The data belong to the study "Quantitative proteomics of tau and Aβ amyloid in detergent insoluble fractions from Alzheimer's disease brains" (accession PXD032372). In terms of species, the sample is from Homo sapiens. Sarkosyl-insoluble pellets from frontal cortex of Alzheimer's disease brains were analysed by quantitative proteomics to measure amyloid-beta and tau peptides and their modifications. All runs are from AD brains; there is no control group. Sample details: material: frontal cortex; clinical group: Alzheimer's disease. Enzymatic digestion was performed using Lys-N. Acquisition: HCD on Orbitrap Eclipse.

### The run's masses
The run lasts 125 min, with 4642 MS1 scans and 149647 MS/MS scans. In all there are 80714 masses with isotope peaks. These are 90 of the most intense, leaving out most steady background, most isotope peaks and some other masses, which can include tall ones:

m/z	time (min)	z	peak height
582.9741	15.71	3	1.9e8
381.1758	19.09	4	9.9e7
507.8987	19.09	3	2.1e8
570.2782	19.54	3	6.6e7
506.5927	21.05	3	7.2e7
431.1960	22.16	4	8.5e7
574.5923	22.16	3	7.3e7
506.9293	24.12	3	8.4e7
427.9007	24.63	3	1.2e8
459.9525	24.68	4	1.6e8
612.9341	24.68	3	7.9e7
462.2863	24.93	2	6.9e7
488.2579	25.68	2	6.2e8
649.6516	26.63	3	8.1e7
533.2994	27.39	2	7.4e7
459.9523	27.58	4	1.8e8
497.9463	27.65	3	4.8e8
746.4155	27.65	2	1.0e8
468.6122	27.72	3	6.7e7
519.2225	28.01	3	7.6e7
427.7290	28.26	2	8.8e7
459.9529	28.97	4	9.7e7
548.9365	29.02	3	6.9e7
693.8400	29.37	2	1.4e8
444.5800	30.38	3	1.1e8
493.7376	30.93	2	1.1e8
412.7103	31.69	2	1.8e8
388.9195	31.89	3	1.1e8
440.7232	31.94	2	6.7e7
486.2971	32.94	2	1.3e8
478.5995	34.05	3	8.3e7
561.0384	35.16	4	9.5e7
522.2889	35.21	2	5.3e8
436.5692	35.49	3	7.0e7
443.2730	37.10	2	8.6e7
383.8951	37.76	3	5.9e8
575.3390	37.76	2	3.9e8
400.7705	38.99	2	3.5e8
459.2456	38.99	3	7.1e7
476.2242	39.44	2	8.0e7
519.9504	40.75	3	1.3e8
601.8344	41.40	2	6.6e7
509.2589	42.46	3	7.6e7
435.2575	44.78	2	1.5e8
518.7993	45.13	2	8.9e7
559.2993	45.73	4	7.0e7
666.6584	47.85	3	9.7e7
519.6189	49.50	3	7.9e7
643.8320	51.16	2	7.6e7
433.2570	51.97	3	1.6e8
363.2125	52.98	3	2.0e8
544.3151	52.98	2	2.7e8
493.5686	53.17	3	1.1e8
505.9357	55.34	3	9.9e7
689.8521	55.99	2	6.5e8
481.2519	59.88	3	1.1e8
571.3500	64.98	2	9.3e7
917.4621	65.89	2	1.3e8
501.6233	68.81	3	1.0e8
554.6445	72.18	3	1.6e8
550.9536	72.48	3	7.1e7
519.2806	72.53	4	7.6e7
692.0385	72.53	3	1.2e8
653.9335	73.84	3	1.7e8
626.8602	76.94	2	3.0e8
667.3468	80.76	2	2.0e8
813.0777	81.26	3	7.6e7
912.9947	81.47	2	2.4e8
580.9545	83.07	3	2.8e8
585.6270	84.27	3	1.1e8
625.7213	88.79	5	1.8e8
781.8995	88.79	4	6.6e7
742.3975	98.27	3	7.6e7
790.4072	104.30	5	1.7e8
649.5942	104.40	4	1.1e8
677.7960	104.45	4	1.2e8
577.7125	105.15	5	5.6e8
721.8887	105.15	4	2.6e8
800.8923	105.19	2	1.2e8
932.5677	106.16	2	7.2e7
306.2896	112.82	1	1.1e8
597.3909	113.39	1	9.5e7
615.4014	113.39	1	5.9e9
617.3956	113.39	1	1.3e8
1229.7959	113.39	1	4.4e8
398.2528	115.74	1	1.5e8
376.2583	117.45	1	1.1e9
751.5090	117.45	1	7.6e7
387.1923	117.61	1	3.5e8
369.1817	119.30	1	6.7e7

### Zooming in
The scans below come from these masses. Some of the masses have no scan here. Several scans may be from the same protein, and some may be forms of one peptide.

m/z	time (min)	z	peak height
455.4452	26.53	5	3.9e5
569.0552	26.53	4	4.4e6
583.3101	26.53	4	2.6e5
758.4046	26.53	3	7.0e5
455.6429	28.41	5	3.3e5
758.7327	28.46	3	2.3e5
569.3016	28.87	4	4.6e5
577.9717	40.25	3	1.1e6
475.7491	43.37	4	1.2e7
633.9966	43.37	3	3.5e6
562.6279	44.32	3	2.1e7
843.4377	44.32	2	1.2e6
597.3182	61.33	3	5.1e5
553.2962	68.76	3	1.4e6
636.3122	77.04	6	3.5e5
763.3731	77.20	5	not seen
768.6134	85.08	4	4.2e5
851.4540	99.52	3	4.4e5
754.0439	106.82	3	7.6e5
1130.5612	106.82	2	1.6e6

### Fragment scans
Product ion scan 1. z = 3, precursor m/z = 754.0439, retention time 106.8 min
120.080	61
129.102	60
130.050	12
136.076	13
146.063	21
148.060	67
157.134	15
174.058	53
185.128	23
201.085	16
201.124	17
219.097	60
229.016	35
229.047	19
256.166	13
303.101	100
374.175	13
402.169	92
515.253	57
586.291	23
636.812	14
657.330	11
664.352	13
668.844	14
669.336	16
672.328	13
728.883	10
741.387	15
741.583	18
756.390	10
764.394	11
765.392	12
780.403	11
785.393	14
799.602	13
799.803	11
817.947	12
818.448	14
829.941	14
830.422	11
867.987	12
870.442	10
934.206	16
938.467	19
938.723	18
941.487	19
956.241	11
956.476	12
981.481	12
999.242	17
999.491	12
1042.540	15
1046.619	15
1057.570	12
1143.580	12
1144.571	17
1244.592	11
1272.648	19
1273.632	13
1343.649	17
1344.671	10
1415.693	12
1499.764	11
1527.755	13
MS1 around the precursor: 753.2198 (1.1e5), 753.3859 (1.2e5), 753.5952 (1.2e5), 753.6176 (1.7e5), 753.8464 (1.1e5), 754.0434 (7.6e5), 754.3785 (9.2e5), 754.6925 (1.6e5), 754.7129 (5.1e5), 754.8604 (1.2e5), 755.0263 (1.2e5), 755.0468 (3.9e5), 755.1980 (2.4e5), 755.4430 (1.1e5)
Top hit: (ac)-MEVLAAETTSQQERLQAIAE
Certainty: 0.99
Source protein: Paralemmin-1 (PALM, O75781)
Identified fragments: 148.060: y1, 219.097: y2, 1057.570: y9, 1272.648: y11, 174.058: b1, 303.101: b2, 402.169: b3, 515.253: b4, 586.291: b5, 657.330: b6, 130.050: y1-H2O, 201.085: y2-H2O, 146.063: a1, 374.175: a3, 157.134: internal LA-CO, 185.128: internal LA, 256.166: internal LAA

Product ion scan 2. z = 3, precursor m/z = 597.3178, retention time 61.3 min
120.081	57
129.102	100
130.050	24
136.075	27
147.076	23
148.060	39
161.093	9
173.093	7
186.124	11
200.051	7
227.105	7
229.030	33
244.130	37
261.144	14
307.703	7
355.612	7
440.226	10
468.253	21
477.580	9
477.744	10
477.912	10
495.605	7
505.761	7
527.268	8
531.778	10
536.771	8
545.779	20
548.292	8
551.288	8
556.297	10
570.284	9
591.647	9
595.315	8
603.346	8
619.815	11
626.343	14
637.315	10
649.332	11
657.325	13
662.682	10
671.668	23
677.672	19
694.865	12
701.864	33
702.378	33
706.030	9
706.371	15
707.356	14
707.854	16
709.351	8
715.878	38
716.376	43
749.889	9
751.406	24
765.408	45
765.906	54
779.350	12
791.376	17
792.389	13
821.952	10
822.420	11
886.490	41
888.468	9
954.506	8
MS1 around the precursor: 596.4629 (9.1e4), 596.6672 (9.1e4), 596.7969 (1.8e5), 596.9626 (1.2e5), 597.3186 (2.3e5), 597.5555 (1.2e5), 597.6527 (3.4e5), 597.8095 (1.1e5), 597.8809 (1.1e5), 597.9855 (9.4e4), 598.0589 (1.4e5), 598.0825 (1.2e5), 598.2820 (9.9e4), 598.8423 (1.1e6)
Top hit: KYFSQHLPRC(cam)LVIE
Certainty: 0.90
Source protein: F-box/LRR-repeat protein 16 (FBXL16, Q8N461)
Identified fragments: 148.060: y1, 261.144: y2, 886.490: y7, 749.889: y12²⁺, 791.376: b6, 715.878: b11²⁺, 765.408: b12²⁺, 821.952: b13²⁺, 130.050: y1-H2O, 822.420: y13-H2O²⁺, 707.356: b11-NH3²⁺, 591.647: p-NH3³⁺, 626.343: internal PRC(cam)LV, 120.081: F immonium, 136.075: Y immonium, 707.854: b11-NH3²⁺ 13C, 716.376: b11²⁺ 13C, 765.906: b12²⁺ 13C

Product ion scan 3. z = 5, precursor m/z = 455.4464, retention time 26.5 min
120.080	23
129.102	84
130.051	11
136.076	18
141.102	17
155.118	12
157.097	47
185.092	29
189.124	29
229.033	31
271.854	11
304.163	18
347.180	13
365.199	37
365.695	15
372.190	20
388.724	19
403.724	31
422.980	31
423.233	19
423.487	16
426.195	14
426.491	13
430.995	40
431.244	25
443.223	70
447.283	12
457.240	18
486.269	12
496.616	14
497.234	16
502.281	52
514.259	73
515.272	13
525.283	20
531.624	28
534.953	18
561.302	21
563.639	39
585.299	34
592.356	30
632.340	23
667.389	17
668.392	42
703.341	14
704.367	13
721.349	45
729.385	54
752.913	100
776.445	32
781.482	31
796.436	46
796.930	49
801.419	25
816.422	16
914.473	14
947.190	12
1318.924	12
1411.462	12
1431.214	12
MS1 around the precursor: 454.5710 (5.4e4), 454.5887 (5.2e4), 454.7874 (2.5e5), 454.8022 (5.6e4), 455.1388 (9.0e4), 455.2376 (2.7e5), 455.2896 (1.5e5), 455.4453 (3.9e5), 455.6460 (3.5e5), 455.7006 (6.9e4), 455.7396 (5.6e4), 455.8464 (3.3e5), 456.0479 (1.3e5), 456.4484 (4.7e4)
Top hit: KENAAAPSPVRAPAPSPAKEER
Certainty: 0.99
Source protein: Paralemmin-1 (PALM, O75781)
Identified fragments: 304.163: y2, 561.302: y4, 632.340: y5, 729.385: y6, 365.199: y6²⁺, 816.422: y7, 457.240: y8²⁺, 752.913: y14²⁺, 502.281: y14³⁺, 796.436: y15²⁺, 563.639: y16³⁺, 372.190: b3, 443.223: b4, 514.259: b5, 585.299: b6, 426.195: b4-NH3, 497.234: b5-NH3, 486.269: a5, 592.356: internal PVRAPA

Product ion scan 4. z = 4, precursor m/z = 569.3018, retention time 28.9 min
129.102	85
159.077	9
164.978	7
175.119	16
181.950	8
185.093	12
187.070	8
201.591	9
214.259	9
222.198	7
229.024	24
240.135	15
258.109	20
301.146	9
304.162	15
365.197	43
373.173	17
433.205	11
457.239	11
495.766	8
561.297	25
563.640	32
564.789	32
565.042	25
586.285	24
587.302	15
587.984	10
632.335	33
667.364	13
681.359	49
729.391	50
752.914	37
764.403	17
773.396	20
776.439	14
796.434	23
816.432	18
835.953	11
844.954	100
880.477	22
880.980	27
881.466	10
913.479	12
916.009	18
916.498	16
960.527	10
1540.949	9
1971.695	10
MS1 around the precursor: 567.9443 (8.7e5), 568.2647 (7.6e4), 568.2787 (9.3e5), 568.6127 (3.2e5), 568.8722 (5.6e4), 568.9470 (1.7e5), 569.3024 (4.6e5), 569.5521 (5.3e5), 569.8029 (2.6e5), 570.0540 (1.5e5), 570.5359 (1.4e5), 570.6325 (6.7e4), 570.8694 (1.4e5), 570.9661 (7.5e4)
Against scan 3, the neutral mass is about 0.98 Da heavier. The peaks in common include scan 3's y5, y6, y6²⁺, y7, y8²⁺, y14²⁺, y15²⁺ and y16³⁺. Shifted by that mass: that scan's b3 to 373.173, b6 to 586.285.
Top hit: KEN(deam)AAAPSPVRAPAPSPAKEER
Certainty: 0.95
Source protein: Paralemmin-1 (PALM, O75781)
Identified fragments: 175.119: y1, 304.162: y2, 433.205: y3, 561.297: y4, 632.335: y5, 729.391: y6, 365.197: y6²⁺, 816.432: y7, 913.479: y8, 457.239: y8²⁺, 752.914: y14²⁺, 796.434: y15²⁺, 844.954: y16²⁺, 563.640: y16³⁺, 880.477: y17²⁺, 916.009: y18²⁺, 373.173: b3, 586.285: b6, 681.359: b14²⁺, 773.396: b16²⁺, 835.953: y16-H2O²⁺, 240.135: b2-H2O, 764.403: b16-H2O²⁺, 564.789: p-H2O⁴⁺, 565.042: p-NH3⁴⁺, 159.077: internal N(deam)A-CO, 185.093: internal PS, 187.070: internal N(deam)A, 258.109: internal N(deam)AA, 880.980: y17²⁺ 13C

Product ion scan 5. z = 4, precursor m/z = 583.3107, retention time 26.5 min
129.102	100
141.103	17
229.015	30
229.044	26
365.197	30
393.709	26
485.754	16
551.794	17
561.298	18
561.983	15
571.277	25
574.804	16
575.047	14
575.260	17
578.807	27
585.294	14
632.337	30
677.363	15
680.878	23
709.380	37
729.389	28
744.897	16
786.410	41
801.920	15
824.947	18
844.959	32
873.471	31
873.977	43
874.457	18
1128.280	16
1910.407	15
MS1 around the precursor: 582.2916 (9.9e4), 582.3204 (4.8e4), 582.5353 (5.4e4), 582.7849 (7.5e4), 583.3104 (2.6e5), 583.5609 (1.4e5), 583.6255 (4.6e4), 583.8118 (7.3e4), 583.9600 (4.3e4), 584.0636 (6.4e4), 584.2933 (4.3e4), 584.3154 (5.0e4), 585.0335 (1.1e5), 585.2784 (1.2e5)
Top hit: unknown

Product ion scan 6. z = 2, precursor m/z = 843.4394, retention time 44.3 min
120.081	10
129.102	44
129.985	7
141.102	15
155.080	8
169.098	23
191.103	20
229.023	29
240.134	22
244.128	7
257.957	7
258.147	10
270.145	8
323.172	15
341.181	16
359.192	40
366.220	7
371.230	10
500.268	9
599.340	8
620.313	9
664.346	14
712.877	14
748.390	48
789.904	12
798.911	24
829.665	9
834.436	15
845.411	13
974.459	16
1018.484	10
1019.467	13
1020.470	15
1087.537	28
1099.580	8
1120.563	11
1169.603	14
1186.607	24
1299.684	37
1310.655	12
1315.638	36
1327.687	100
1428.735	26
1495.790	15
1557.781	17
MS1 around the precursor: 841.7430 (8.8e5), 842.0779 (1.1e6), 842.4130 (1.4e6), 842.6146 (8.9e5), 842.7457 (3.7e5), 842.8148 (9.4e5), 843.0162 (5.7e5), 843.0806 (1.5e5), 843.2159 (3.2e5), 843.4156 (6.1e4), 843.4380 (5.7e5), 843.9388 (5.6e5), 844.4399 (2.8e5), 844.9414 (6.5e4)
Top hit: KEIEVLERGDSAPATA
Certainty: 0.99
Source protein: Paralemmin-1 (PALM, O75781)
Identified fragments: 191.103: y2, 359.192: y4, 845.411: y9, 974.459: y10, 1087.537: y11, 1186.607: y12, 1315.638: y13, 1428.735: y14, 1557.781: y15, 258.147: b2, 371.230: b3, 500.268: b4, 599.340: b5, 1169.603: b10, 1327.687: b12, 664.346: b12²⁺, 712.877: b13²⁺, 1495.790: b14, 748.390: b14²⁺, 798.911: b15²⁺, 244.128: y3-H2O, 341.181: y4-H2O, 240.134: b2-H2O, 620.313: b11-NH3²⁺, 1310.655: b12-NH3, 789.904: b15-H2O²⁺, 1299.684: a12, 834.436: p-H2O²⁺, 141.102: internal AP-CO, 169.098: internal AP, 270.145: internal PAT

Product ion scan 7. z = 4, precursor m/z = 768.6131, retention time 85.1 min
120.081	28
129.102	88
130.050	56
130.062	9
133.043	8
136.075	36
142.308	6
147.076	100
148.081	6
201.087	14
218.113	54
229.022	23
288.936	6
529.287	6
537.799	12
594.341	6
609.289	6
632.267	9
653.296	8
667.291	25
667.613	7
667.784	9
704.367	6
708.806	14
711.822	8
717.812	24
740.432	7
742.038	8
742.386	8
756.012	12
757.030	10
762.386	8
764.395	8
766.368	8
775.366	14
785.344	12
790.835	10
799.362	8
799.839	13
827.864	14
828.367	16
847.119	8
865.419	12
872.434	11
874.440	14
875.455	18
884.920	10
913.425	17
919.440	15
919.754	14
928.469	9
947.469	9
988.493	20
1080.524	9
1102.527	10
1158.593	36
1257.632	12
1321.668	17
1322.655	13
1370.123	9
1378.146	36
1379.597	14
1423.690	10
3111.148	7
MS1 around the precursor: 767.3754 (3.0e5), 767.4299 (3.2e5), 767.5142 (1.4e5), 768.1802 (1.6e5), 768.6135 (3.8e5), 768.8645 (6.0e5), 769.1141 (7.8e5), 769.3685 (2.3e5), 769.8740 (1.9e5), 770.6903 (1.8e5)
Top hit: KRC(cam)TYYETC(cam)ATYGLNVERVFQDVAQ
Certainty: 0.90
Source protein: Arf-GAP with GTPase, ANK repeat and PH domain-containing protein 1 (AGAP1, Q9UPQ3) (or a close relative)
Identified fragments: 147.076: y1, 218.113: y2, 667.291: b10²⁺, 717.812: b11²⁺, 827.864: b13²⁺, 756.012: b18³⁺, 1378.146: b22²⁺, 130.050: y1-NH3, 201.087: y2-NH3, 708.806: b11-H2O²⁺, 790.835: b12-NH3²⁺, 120.081: F immonium, 133.043: C(cam) immonium, 136.075: Y immonium, 148.081: y1 13C, 828.367: b13²⁺ 13C

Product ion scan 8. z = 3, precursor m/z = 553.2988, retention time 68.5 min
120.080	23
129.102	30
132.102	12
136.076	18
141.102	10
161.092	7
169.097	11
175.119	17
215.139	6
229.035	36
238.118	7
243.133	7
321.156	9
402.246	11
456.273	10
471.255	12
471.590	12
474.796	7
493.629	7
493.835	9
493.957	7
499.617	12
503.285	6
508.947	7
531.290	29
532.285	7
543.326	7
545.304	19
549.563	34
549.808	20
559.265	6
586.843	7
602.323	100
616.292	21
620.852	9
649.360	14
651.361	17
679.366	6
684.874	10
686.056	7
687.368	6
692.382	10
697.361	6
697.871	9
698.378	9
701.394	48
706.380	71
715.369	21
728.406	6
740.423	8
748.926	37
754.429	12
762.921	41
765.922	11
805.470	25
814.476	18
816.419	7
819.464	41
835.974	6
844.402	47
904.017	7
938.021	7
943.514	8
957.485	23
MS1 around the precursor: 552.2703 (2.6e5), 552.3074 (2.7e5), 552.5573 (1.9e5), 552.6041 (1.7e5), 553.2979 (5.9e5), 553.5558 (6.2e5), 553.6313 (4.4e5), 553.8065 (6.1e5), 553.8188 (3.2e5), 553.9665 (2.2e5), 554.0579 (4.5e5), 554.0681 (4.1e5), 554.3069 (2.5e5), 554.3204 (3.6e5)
Top hit: KVTDDGVELVAENLR
Certainty: 0.99
Source protein: F-box/LRR-repeat protein 16 (FBXL16, Q8N461)
Identified fragments: 175.119: y1, 402.246: y3, 531.290: y4, 602.323: y5, 701.394: y6, 814.476: y7, 943.514: y8, 559.265: b5, 616.292: b6, 715.369: b7, 844.402: b8, 957.485: b9, 697.361: b7-H2O, 687.368: a7

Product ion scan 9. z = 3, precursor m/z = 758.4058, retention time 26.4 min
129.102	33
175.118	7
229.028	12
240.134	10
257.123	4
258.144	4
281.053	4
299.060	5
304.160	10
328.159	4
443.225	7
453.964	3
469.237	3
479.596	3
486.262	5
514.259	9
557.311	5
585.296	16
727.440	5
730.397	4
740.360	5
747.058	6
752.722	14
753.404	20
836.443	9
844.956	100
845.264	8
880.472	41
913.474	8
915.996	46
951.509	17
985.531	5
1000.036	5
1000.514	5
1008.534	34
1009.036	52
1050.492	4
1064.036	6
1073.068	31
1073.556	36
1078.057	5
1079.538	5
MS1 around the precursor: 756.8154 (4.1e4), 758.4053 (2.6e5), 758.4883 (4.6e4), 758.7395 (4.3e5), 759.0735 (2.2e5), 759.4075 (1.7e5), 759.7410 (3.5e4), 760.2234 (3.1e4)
Same neutral mass as scan 3, at another charge and at about the same time. Recurring here: that scan's b4, b5, b6 and y2.
Top hit: KENAAAPSPVRAPAPSPAKEER
Certainty: 0.90
Source protein: Paralemmin-1 (PALM, O75781)
Identified fragments: 175.118: y1, 304.160: y2, 913.474: y8, 844.956: y16²⁺, 880.472: y17²⁺, 915.996: y18²⁺, 951.509: y19²⁺, 1008.534: y20²⁺, 1073.068: y21²⁺, 258.144: b2, 443.225: b4, 514.259: b5, 585.296: b6, 985.531: b20²⁺, 836.443: y16-NH3²⁺, 1064.036: y21-H2O²⁺, 240.134: b2-H2O, 752.722: p-NH3³⁺, 257.123: internal NAA, 328.159: internal NAAA, 1009.036: y20²⁺ 13C

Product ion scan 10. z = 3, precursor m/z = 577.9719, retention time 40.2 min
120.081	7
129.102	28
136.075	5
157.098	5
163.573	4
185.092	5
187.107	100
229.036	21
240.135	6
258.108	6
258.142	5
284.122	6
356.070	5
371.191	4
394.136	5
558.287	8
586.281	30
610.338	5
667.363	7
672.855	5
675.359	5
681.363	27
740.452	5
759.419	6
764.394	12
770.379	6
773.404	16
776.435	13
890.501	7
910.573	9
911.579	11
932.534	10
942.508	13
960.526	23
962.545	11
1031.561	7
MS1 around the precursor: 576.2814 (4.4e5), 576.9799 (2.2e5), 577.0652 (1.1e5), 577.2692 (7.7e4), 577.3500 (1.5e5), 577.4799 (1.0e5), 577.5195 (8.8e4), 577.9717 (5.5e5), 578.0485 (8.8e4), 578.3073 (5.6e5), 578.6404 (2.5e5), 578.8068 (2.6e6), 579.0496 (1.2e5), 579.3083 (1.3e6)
Relative to scan 4, this peptide measures about 542.28 Da lighter. Shared peaks include scan 4's b6, b14²⁺ and b16²⁺. Shifted by that mass: that scan's y6 to 187.107 (y2 here), y8 to 371.191 (y4 here).
Top hit: KEN(deam)AAAPSPVRAPAPSPA
Certainty: 0.85
Source protein: Paralemmin-1 (PALM, O75781)
Identified fragments: 187.107: y2, 371.191: y4, 962.545: y10, 258.142: b2, 586.281: b6, 770.379: b8, 681.363: b14²⁺, 773.404: b16²⁺, 1031.561: y11-H2O, 240.135: b2-H2O, 672.855: b14-NH3²⁺, 764.394: b16-H2O²⁺, 558.287: a6, 157.098: internal PS-CO, 185.092: internal PS, 258.108: internal N(deam)AA

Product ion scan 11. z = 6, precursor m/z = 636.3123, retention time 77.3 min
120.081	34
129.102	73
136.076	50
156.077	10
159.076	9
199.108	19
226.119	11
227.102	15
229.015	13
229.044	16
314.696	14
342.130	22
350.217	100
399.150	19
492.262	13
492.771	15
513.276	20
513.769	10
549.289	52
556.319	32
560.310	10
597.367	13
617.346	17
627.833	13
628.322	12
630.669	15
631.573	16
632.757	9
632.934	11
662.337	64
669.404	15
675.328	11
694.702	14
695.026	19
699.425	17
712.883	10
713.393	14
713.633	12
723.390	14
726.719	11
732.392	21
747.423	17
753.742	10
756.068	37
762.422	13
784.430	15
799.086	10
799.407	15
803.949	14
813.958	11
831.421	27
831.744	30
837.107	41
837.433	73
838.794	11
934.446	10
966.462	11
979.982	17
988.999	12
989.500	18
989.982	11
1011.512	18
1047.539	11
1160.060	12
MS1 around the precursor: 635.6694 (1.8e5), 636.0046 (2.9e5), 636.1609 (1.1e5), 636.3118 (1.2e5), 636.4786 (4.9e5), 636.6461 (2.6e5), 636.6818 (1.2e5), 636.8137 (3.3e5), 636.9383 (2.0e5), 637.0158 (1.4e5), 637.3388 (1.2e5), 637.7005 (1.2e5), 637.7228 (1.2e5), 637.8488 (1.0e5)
Top hit: KSKIEDYFPEFARYTTPEDATPEPGEDPRVTRA
Certainty: 0.60
Source protein: Guanine nucleotide-binding protein G(s) subunit alpha isoforms short (GNAS, P63092), if the peptide is right
Identified fragments: 699.425: y6, 350.217: y6²⁺, 549.289: y10²⁺, 662.337: y12²⁺, 1011.512: b8, 988.999: b16²⁺, 199.108: b2-NH3, 979.982: b16-H2O²⁺, 342.130: internal PED, 399.150: internal PGED, 120.081: F immonium, 136.076: Y immonium, 989.500: b16²⁺ 13C

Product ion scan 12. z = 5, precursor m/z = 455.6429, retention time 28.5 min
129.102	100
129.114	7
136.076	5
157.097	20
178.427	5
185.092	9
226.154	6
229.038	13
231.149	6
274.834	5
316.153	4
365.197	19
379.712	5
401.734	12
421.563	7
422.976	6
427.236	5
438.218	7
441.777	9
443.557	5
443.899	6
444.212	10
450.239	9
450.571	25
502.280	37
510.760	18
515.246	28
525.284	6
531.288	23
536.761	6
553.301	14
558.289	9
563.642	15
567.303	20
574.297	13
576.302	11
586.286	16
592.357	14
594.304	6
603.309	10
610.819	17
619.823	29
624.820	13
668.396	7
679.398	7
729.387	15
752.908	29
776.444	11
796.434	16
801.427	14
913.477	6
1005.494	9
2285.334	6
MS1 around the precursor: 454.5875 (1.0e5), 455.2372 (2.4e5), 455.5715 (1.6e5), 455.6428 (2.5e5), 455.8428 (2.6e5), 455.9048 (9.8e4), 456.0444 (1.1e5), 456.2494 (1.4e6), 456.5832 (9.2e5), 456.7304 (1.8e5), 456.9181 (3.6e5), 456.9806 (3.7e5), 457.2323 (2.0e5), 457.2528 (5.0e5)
The same neutral mass as scan 4, in a different charge state and at about the same time. The peaks in common include scan 4's b6, y6, y6²⁺, y8, y14²⁺, y15²⁺ and y16³⁺.
Top hit: KEN(deam)AAAPSPVRAPAPSPAKEER
Certainty: 0.85
Source protein: Paralemmin-1 (PALM, O75781)
Identified fragments: 729.387: y6, 365.197: y6²⁺, 913.477: y8, 752.908: y14²⁺, 502.280: y14³⁺, 796.434: y15²⁺, 531.288: y15³⁺, 563.642: y16³⁺, 444.212: b4, 515.246: b5, 586.286: b6, 558.289: a6, 450.239: internal PAPSP, 592.357: internal PVRAPA, 129.114: R immonium

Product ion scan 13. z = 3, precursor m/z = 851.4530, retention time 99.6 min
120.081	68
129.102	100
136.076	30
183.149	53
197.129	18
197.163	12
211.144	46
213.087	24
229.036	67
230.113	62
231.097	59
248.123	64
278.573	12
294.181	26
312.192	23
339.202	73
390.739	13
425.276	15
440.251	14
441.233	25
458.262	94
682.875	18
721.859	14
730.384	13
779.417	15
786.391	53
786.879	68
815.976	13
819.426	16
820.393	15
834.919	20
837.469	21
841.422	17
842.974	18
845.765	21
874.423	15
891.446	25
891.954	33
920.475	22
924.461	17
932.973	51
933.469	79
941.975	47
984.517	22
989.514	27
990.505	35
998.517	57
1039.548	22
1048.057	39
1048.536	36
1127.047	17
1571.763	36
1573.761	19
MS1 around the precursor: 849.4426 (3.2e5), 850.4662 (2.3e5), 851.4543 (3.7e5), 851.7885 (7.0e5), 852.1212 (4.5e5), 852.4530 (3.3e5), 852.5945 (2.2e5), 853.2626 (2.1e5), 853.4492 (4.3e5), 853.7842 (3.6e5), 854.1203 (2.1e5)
Top hit: KYNFNNRGSLTFEPLTLVPIQT
Certainty: 0.90
Source protein: Xaa-Pro aminopeptidase 1 (XPNPEP1, Q9NQW7)
Identified fragments: 248.123: y2, 458.262: y4, 721.859: b12²⁺, 1571.763: b13, 786.391: b13²⁺, 834.919: b14²⁺, 891.446: b15²⁺, 941.975: b16²⁺, 998.517: b17²⁺, 1048.057: b18²⁺, 230.113: y2-H2O, 231.097: y2-NH3, 440.251: y4-H2O, 441.233: y4-NH3, 932.973: b16-H2O²⁺, 933.469: b16-NH3²⁺, 989.514: b17-H2O²⁺, 1039.548: b18-NH3²⁺, 845.765: p-NH3³⁺, 183.149: internal PL-CO, 197.129: internal VP, 211.144: internal PL, 294.181: internal PLT-H2O, 312.192: internal PLT, 339.202: internal PIQ, 425.276: internal PLTL, 120.081: F immonium, 136.076: Y immonium, 891.954: b15²⁺ 13C

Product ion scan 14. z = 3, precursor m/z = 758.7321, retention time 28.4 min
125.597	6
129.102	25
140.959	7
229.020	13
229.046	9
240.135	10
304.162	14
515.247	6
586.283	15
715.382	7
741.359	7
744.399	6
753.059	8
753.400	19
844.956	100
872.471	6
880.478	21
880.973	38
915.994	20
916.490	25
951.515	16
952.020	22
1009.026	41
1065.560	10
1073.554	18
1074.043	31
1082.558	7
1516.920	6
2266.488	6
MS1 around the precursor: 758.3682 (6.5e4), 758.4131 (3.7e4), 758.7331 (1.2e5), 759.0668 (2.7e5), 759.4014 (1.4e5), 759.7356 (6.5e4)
Same neutral mass as scan 4, at another charge and at about the same time. Shared peaks include that scan's b6, y2, y16²⁺, y17²⁺ and y18²⁺.
Top hit: KEN(deam)AAAPSPVRAPAPSPAKEER
Certainty: 0.90
Source protein: Paralemmin-1 (PALM, O75781)
Identified fragments: 304.162: y2, 844.956: y16²⁺, 880.478: y17²⁺, 915.994: y18²⁺, 951.515: y19²⁺, 1009.026: y20²⁺, 1073.554: y21²⁺, 515.247: b5, 586.283: b6, 744.399: y14-NH3²⁺, 240.135: b2-H2O, 753.059: p-NH3³⁺, 753.400: p-NH3³⁺ 13C, 880.973: y17²⁺ 13C, 916.490: y18²⁺ 13C, 952.020: y19²⁺ 13C

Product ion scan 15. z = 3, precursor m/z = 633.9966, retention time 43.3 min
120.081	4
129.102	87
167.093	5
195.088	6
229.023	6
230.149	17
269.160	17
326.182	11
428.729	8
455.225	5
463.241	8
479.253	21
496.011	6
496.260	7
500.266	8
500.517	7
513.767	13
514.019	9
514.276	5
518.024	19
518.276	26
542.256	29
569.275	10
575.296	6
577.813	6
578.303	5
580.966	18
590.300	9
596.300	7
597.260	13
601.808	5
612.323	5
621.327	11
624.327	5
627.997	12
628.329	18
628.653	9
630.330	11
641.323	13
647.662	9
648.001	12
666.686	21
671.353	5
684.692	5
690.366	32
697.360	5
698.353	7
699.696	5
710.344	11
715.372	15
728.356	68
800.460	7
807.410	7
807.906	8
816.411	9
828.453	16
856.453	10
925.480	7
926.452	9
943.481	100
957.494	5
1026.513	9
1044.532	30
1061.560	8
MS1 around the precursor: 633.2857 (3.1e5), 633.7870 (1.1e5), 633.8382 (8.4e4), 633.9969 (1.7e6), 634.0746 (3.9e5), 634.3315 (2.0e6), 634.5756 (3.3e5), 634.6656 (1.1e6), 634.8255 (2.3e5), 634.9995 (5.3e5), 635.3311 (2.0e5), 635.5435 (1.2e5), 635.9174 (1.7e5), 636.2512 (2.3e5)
Top hit: QIRETSLDTKSVSEGHL
Certainty: 0.90
Source protein: Glial fibrillary acidic protein (GFAP, P14136)
Identified fragments: 269.160: y2, 326.182: y3, 455.225: y4, 542.256: y5, 641.323: y6, 728.356: y7, 856.453: y8, 428.729: y8²⁺, 957.494: y9, 479.253: y9²⁺, 715.372: b6, 828.453: b7, 943.481: b8, 1044.532: b9, 630.330: b11²⁺, 816.411: b15²⁺, 710.344: y7-H2O, 697.360: b6-H2O, 698.353: b6-NH3, 925.480: b8-H2O, 926.452: b8-NH3, 463.241: b8-H2O²⁺, 1026.513: b9-H2O, 513.767: b9-H2O²⁺, 577.813: b10-H2O²⁺, 578.303: b10-NH3²⁺, 621.327: b11-H2O²⁺, 671.353: b12-NH3²⁺, 807.410: b15-H2O²⁺, 807.906: b15-NH3²⁺, 800.460: a7, 627.997: p-H2O³⁺, 167.093: internal GH-CO, 195.088: internal GH, 230.149: internal TK, 628.329: p-H2O³⁺ 13C

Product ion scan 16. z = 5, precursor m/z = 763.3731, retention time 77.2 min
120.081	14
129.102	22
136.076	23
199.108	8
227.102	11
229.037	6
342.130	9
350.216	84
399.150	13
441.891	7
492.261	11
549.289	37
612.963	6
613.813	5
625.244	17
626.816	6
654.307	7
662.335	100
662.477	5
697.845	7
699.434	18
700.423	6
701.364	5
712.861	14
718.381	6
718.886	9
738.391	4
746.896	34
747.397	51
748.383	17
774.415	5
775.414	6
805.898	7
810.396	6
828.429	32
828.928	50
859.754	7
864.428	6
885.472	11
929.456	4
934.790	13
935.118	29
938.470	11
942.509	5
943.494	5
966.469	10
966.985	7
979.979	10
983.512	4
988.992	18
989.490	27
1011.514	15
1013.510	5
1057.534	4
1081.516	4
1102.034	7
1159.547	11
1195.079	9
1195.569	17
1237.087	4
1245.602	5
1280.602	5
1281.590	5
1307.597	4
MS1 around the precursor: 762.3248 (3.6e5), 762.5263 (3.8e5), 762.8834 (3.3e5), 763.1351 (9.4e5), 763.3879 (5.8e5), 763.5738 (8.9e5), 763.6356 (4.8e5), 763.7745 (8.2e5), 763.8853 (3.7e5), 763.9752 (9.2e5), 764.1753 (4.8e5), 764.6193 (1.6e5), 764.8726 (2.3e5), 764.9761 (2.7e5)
Top hit: KSKIEDYFPEFARYTTPEDATPEPGEDPRVTRA
Certainty: 0.90
Source protein: Guanine nucleotide-binding protein G(s) subunit alpha isoforms short (GNAS, P63092)
Identified fragments: 699.434: y6, 350.216: y6²⁺, 943.494: y8, 549.289: y10²⁺, 613.813: y11²⁺, 662.335: y12²⁺, 441.891: y12³⁺, 712.861: y13²⁺, 748.383: y14²⁺, 805.898: y15²⁺, 612.963: y17³⁺, 810.396: y22³⁺, 934.790: y25³⁺, 1011.514: b8, 938.470: b15²⁺, 988.992: b16²⁺, 1102.034: b18²⁺, 1159.547: b19²⁺, 1195.079: b20²⁺, 1245.602: b21²⁺, 199.108: b2-NH3, 929.456: b15-H2O²⁺, 979.979: b16-H2O²⁺, 1237.087: b21-NH3²⁺, 227.102: internal PE, 342.130: internal PED, 399.150: internal PGED, 492.261: internal ARYT, 625.244: internal PEPGED, 120.081: F immonium, 136.076: Y immonium, 935.118: y25³⁺ 13C, 989.490: b16²⁺ 13C

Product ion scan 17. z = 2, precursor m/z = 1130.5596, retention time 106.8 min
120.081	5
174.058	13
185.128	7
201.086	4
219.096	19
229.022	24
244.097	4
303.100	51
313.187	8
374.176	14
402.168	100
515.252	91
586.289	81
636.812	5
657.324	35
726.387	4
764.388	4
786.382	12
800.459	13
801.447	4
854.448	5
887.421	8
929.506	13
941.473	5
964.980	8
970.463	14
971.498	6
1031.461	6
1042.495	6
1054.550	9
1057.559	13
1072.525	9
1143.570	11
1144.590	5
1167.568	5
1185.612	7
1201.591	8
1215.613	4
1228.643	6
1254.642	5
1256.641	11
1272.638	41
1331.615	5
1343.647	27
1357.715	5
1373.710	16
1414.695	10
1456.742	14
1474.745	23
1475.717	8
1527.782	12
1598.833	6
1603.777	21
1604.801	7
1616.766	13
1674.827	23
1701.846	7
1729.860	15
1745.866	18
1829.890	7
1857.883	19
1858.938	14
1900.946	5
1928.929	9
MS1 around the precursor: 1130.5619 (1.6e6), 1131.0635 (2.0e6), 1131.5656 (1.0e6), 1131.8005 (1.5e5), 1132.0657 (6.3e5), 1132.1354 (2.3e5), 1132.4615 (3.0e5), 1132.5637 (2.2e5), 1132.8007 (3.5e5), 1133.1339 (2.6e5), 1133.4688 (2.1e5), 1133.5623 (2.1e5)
The same neutral mass as scan 1, at another charge and at about the same time. Shared peaks include scan 1's b2, b3, b4, b5, b6, y2, y9 and y11.
Top hit: (ac)-MEVLAAETTSQQERLQAIAE
Certainty: 0.99
Source protein: Paralemmin-1 (PALM, O75781)
Identified fragments: 219.096: y2, 800.459: y7, 929.506: y8, 1057.559: y9, 1185.612: y10, 1272.638: y11, 1373.710: y12, 1474.745: y13, 1603.777: y14, 1674.827: y15, 1745.866: y16, 1858.938: y17, 174.058: b1, 303.100: b2, 402.168: b3, 515.252: b4, 586.289: b5, 657.324: b6, 786.382: b7, 887.421: b8, 1331.615: b12, 1616.766: b14, 1729.860: b15, 1857.883: b16, 1928.929: b17, 964.980: b17²⁺, 201.086: y2-H2O, 1254.642: y11-H2O, 1456.742: y13-H2O, 970.463: b9-H2O, 374.176: a3, 1701.846: a15, 1829.890: a16, 1900.946: a17, 185.128: internal LA, 313.187: internal LQA

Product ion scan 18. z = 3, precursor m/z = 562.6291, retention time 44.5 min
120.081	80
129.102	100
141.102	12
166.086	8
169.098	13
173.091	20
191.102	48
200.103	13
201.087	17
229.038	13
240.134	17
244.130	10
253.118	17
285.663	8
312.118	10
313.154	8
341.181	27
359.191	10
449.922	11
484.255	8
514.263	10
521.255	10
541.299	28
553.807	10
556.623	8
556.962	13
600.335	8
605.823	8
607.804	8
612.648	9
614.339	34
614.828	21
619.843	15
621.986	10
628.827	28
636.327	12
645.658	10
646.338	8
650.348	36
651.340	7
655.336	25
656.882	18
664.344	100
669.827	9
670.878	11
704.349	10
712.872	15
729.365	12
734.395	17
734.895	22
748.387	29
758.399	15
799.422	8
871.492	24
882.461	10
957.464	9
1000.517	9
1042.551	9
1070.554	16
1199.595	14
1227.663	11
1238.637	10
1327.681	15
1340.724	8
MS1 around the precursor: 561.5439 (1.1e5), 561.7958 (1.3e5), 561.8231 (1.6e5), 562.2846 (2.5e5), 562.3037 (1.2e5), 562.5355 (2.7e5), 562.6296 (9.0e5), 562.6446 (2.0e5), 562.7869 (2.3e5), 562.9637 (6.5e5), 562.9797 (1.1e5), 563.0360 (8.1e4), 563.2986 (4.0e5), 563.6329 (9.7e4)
The same neutral mass as scan 6, at another charge and at about the same time. Shared peaks include scan 6's b12, b12²⁺, b13²⁺, b14²⁺, y2 and y4.
Top hit: KEIEVLERGDSAPATA
Certainty: 0.90
Source protein: Paralemmin-1 (PALM, O75781)
Identified fragments: 191.102: y2, 359.191: y4, 628.827: b11²⁺, 1327.681: b12, 664.344: b12²⁺, 712.872: b13²⁺, 748.387: b14²⁺, 173.091: y2-H2O, 244.130: y3-H2O, 341.181: y4-H2O, 240.134: b2-H2O, 1238.637: b11-H2O, 655.336: b12-H2O²⁺, 704.349: b13-NH3²⁺, 556.623: p-H2O³⁺, 556.962: p-H2O³⁺ 13C

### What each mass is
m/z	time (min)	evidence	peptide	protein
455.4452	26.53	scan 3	KENAAAPSPVRAPAPSPAKEER	PALM
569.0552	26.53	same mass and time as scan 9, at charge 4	KENAAAPSPVRAPAPSPAKEER	PALM
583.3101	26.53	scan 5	unlabelled	-
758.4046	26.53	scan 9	KENAAAPSPVRAPAPSPAKEER	PALM
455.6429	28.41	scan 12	KEN(deam)AAAPSPVRAPAPSPAKEER	PALM
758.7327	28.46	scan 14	KEN(deam)AAAPSPVRAPAPSPAKEER	PALM
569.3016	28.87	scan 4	KEN(deam)AAAPSPVRAPAPSPAKEER	PALM
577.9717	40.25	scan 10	KEN(deam)AAAPSPVRAPAPSPA	PALM
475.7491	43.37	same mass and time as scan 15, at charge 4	QIRETSLDTKSVSEGHL	GFAP
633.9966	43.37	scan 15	QIRETSLDTKSVSEGHL	GFAP
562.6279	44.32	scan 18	KEIEVLERGDSAPATA	PALM
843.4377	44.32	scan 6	KEIEVLERGDSAPATA	PALM
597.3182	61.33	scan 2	KYFSQHLPRC(cam)LVIE	FBXL16
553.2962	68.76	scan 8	KVTDDGVELVAENLR	FBXL16
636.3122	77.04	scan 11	KSKIEDYFPEFARYTTPEDATPEPGEDPRVTRA (uncertain)	GNAS, if the peptide is right
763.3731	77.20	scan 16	KSKIEDYFPEFARYTTPEDATPEPGEDPRVTRA	GNAS
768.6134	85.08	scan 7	KRC(cam)TYYETC(cam)ATYGLNVERVFQDVAQ	AGAP1 (or a close relative)
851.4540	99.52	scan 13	KYNFNNRGSLTFEPLTLVPIQT	XPNPEP1
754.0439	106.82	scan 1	(ac)-MEVLAAETTSQQERLQAIAE	PALM
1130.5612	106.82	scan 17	(ac)-MEVLAAETTSQQERLQAIAE	PALM

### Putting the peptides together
- Scans 1, 3, 4, 6, 9, 10, 12, 14, 17 and 18: 4 peptides of Paralemmin-1 (PALM, O75781). These scans cover residues 1-20 and 93-130 of its 387 residues.
- Scans 2 and 8: 2 peptides of F-box/LRR-repeat protein 16 (FBXL16, Q8N461). These scans cover residues 332-346 and 466-479 of its 479 residues.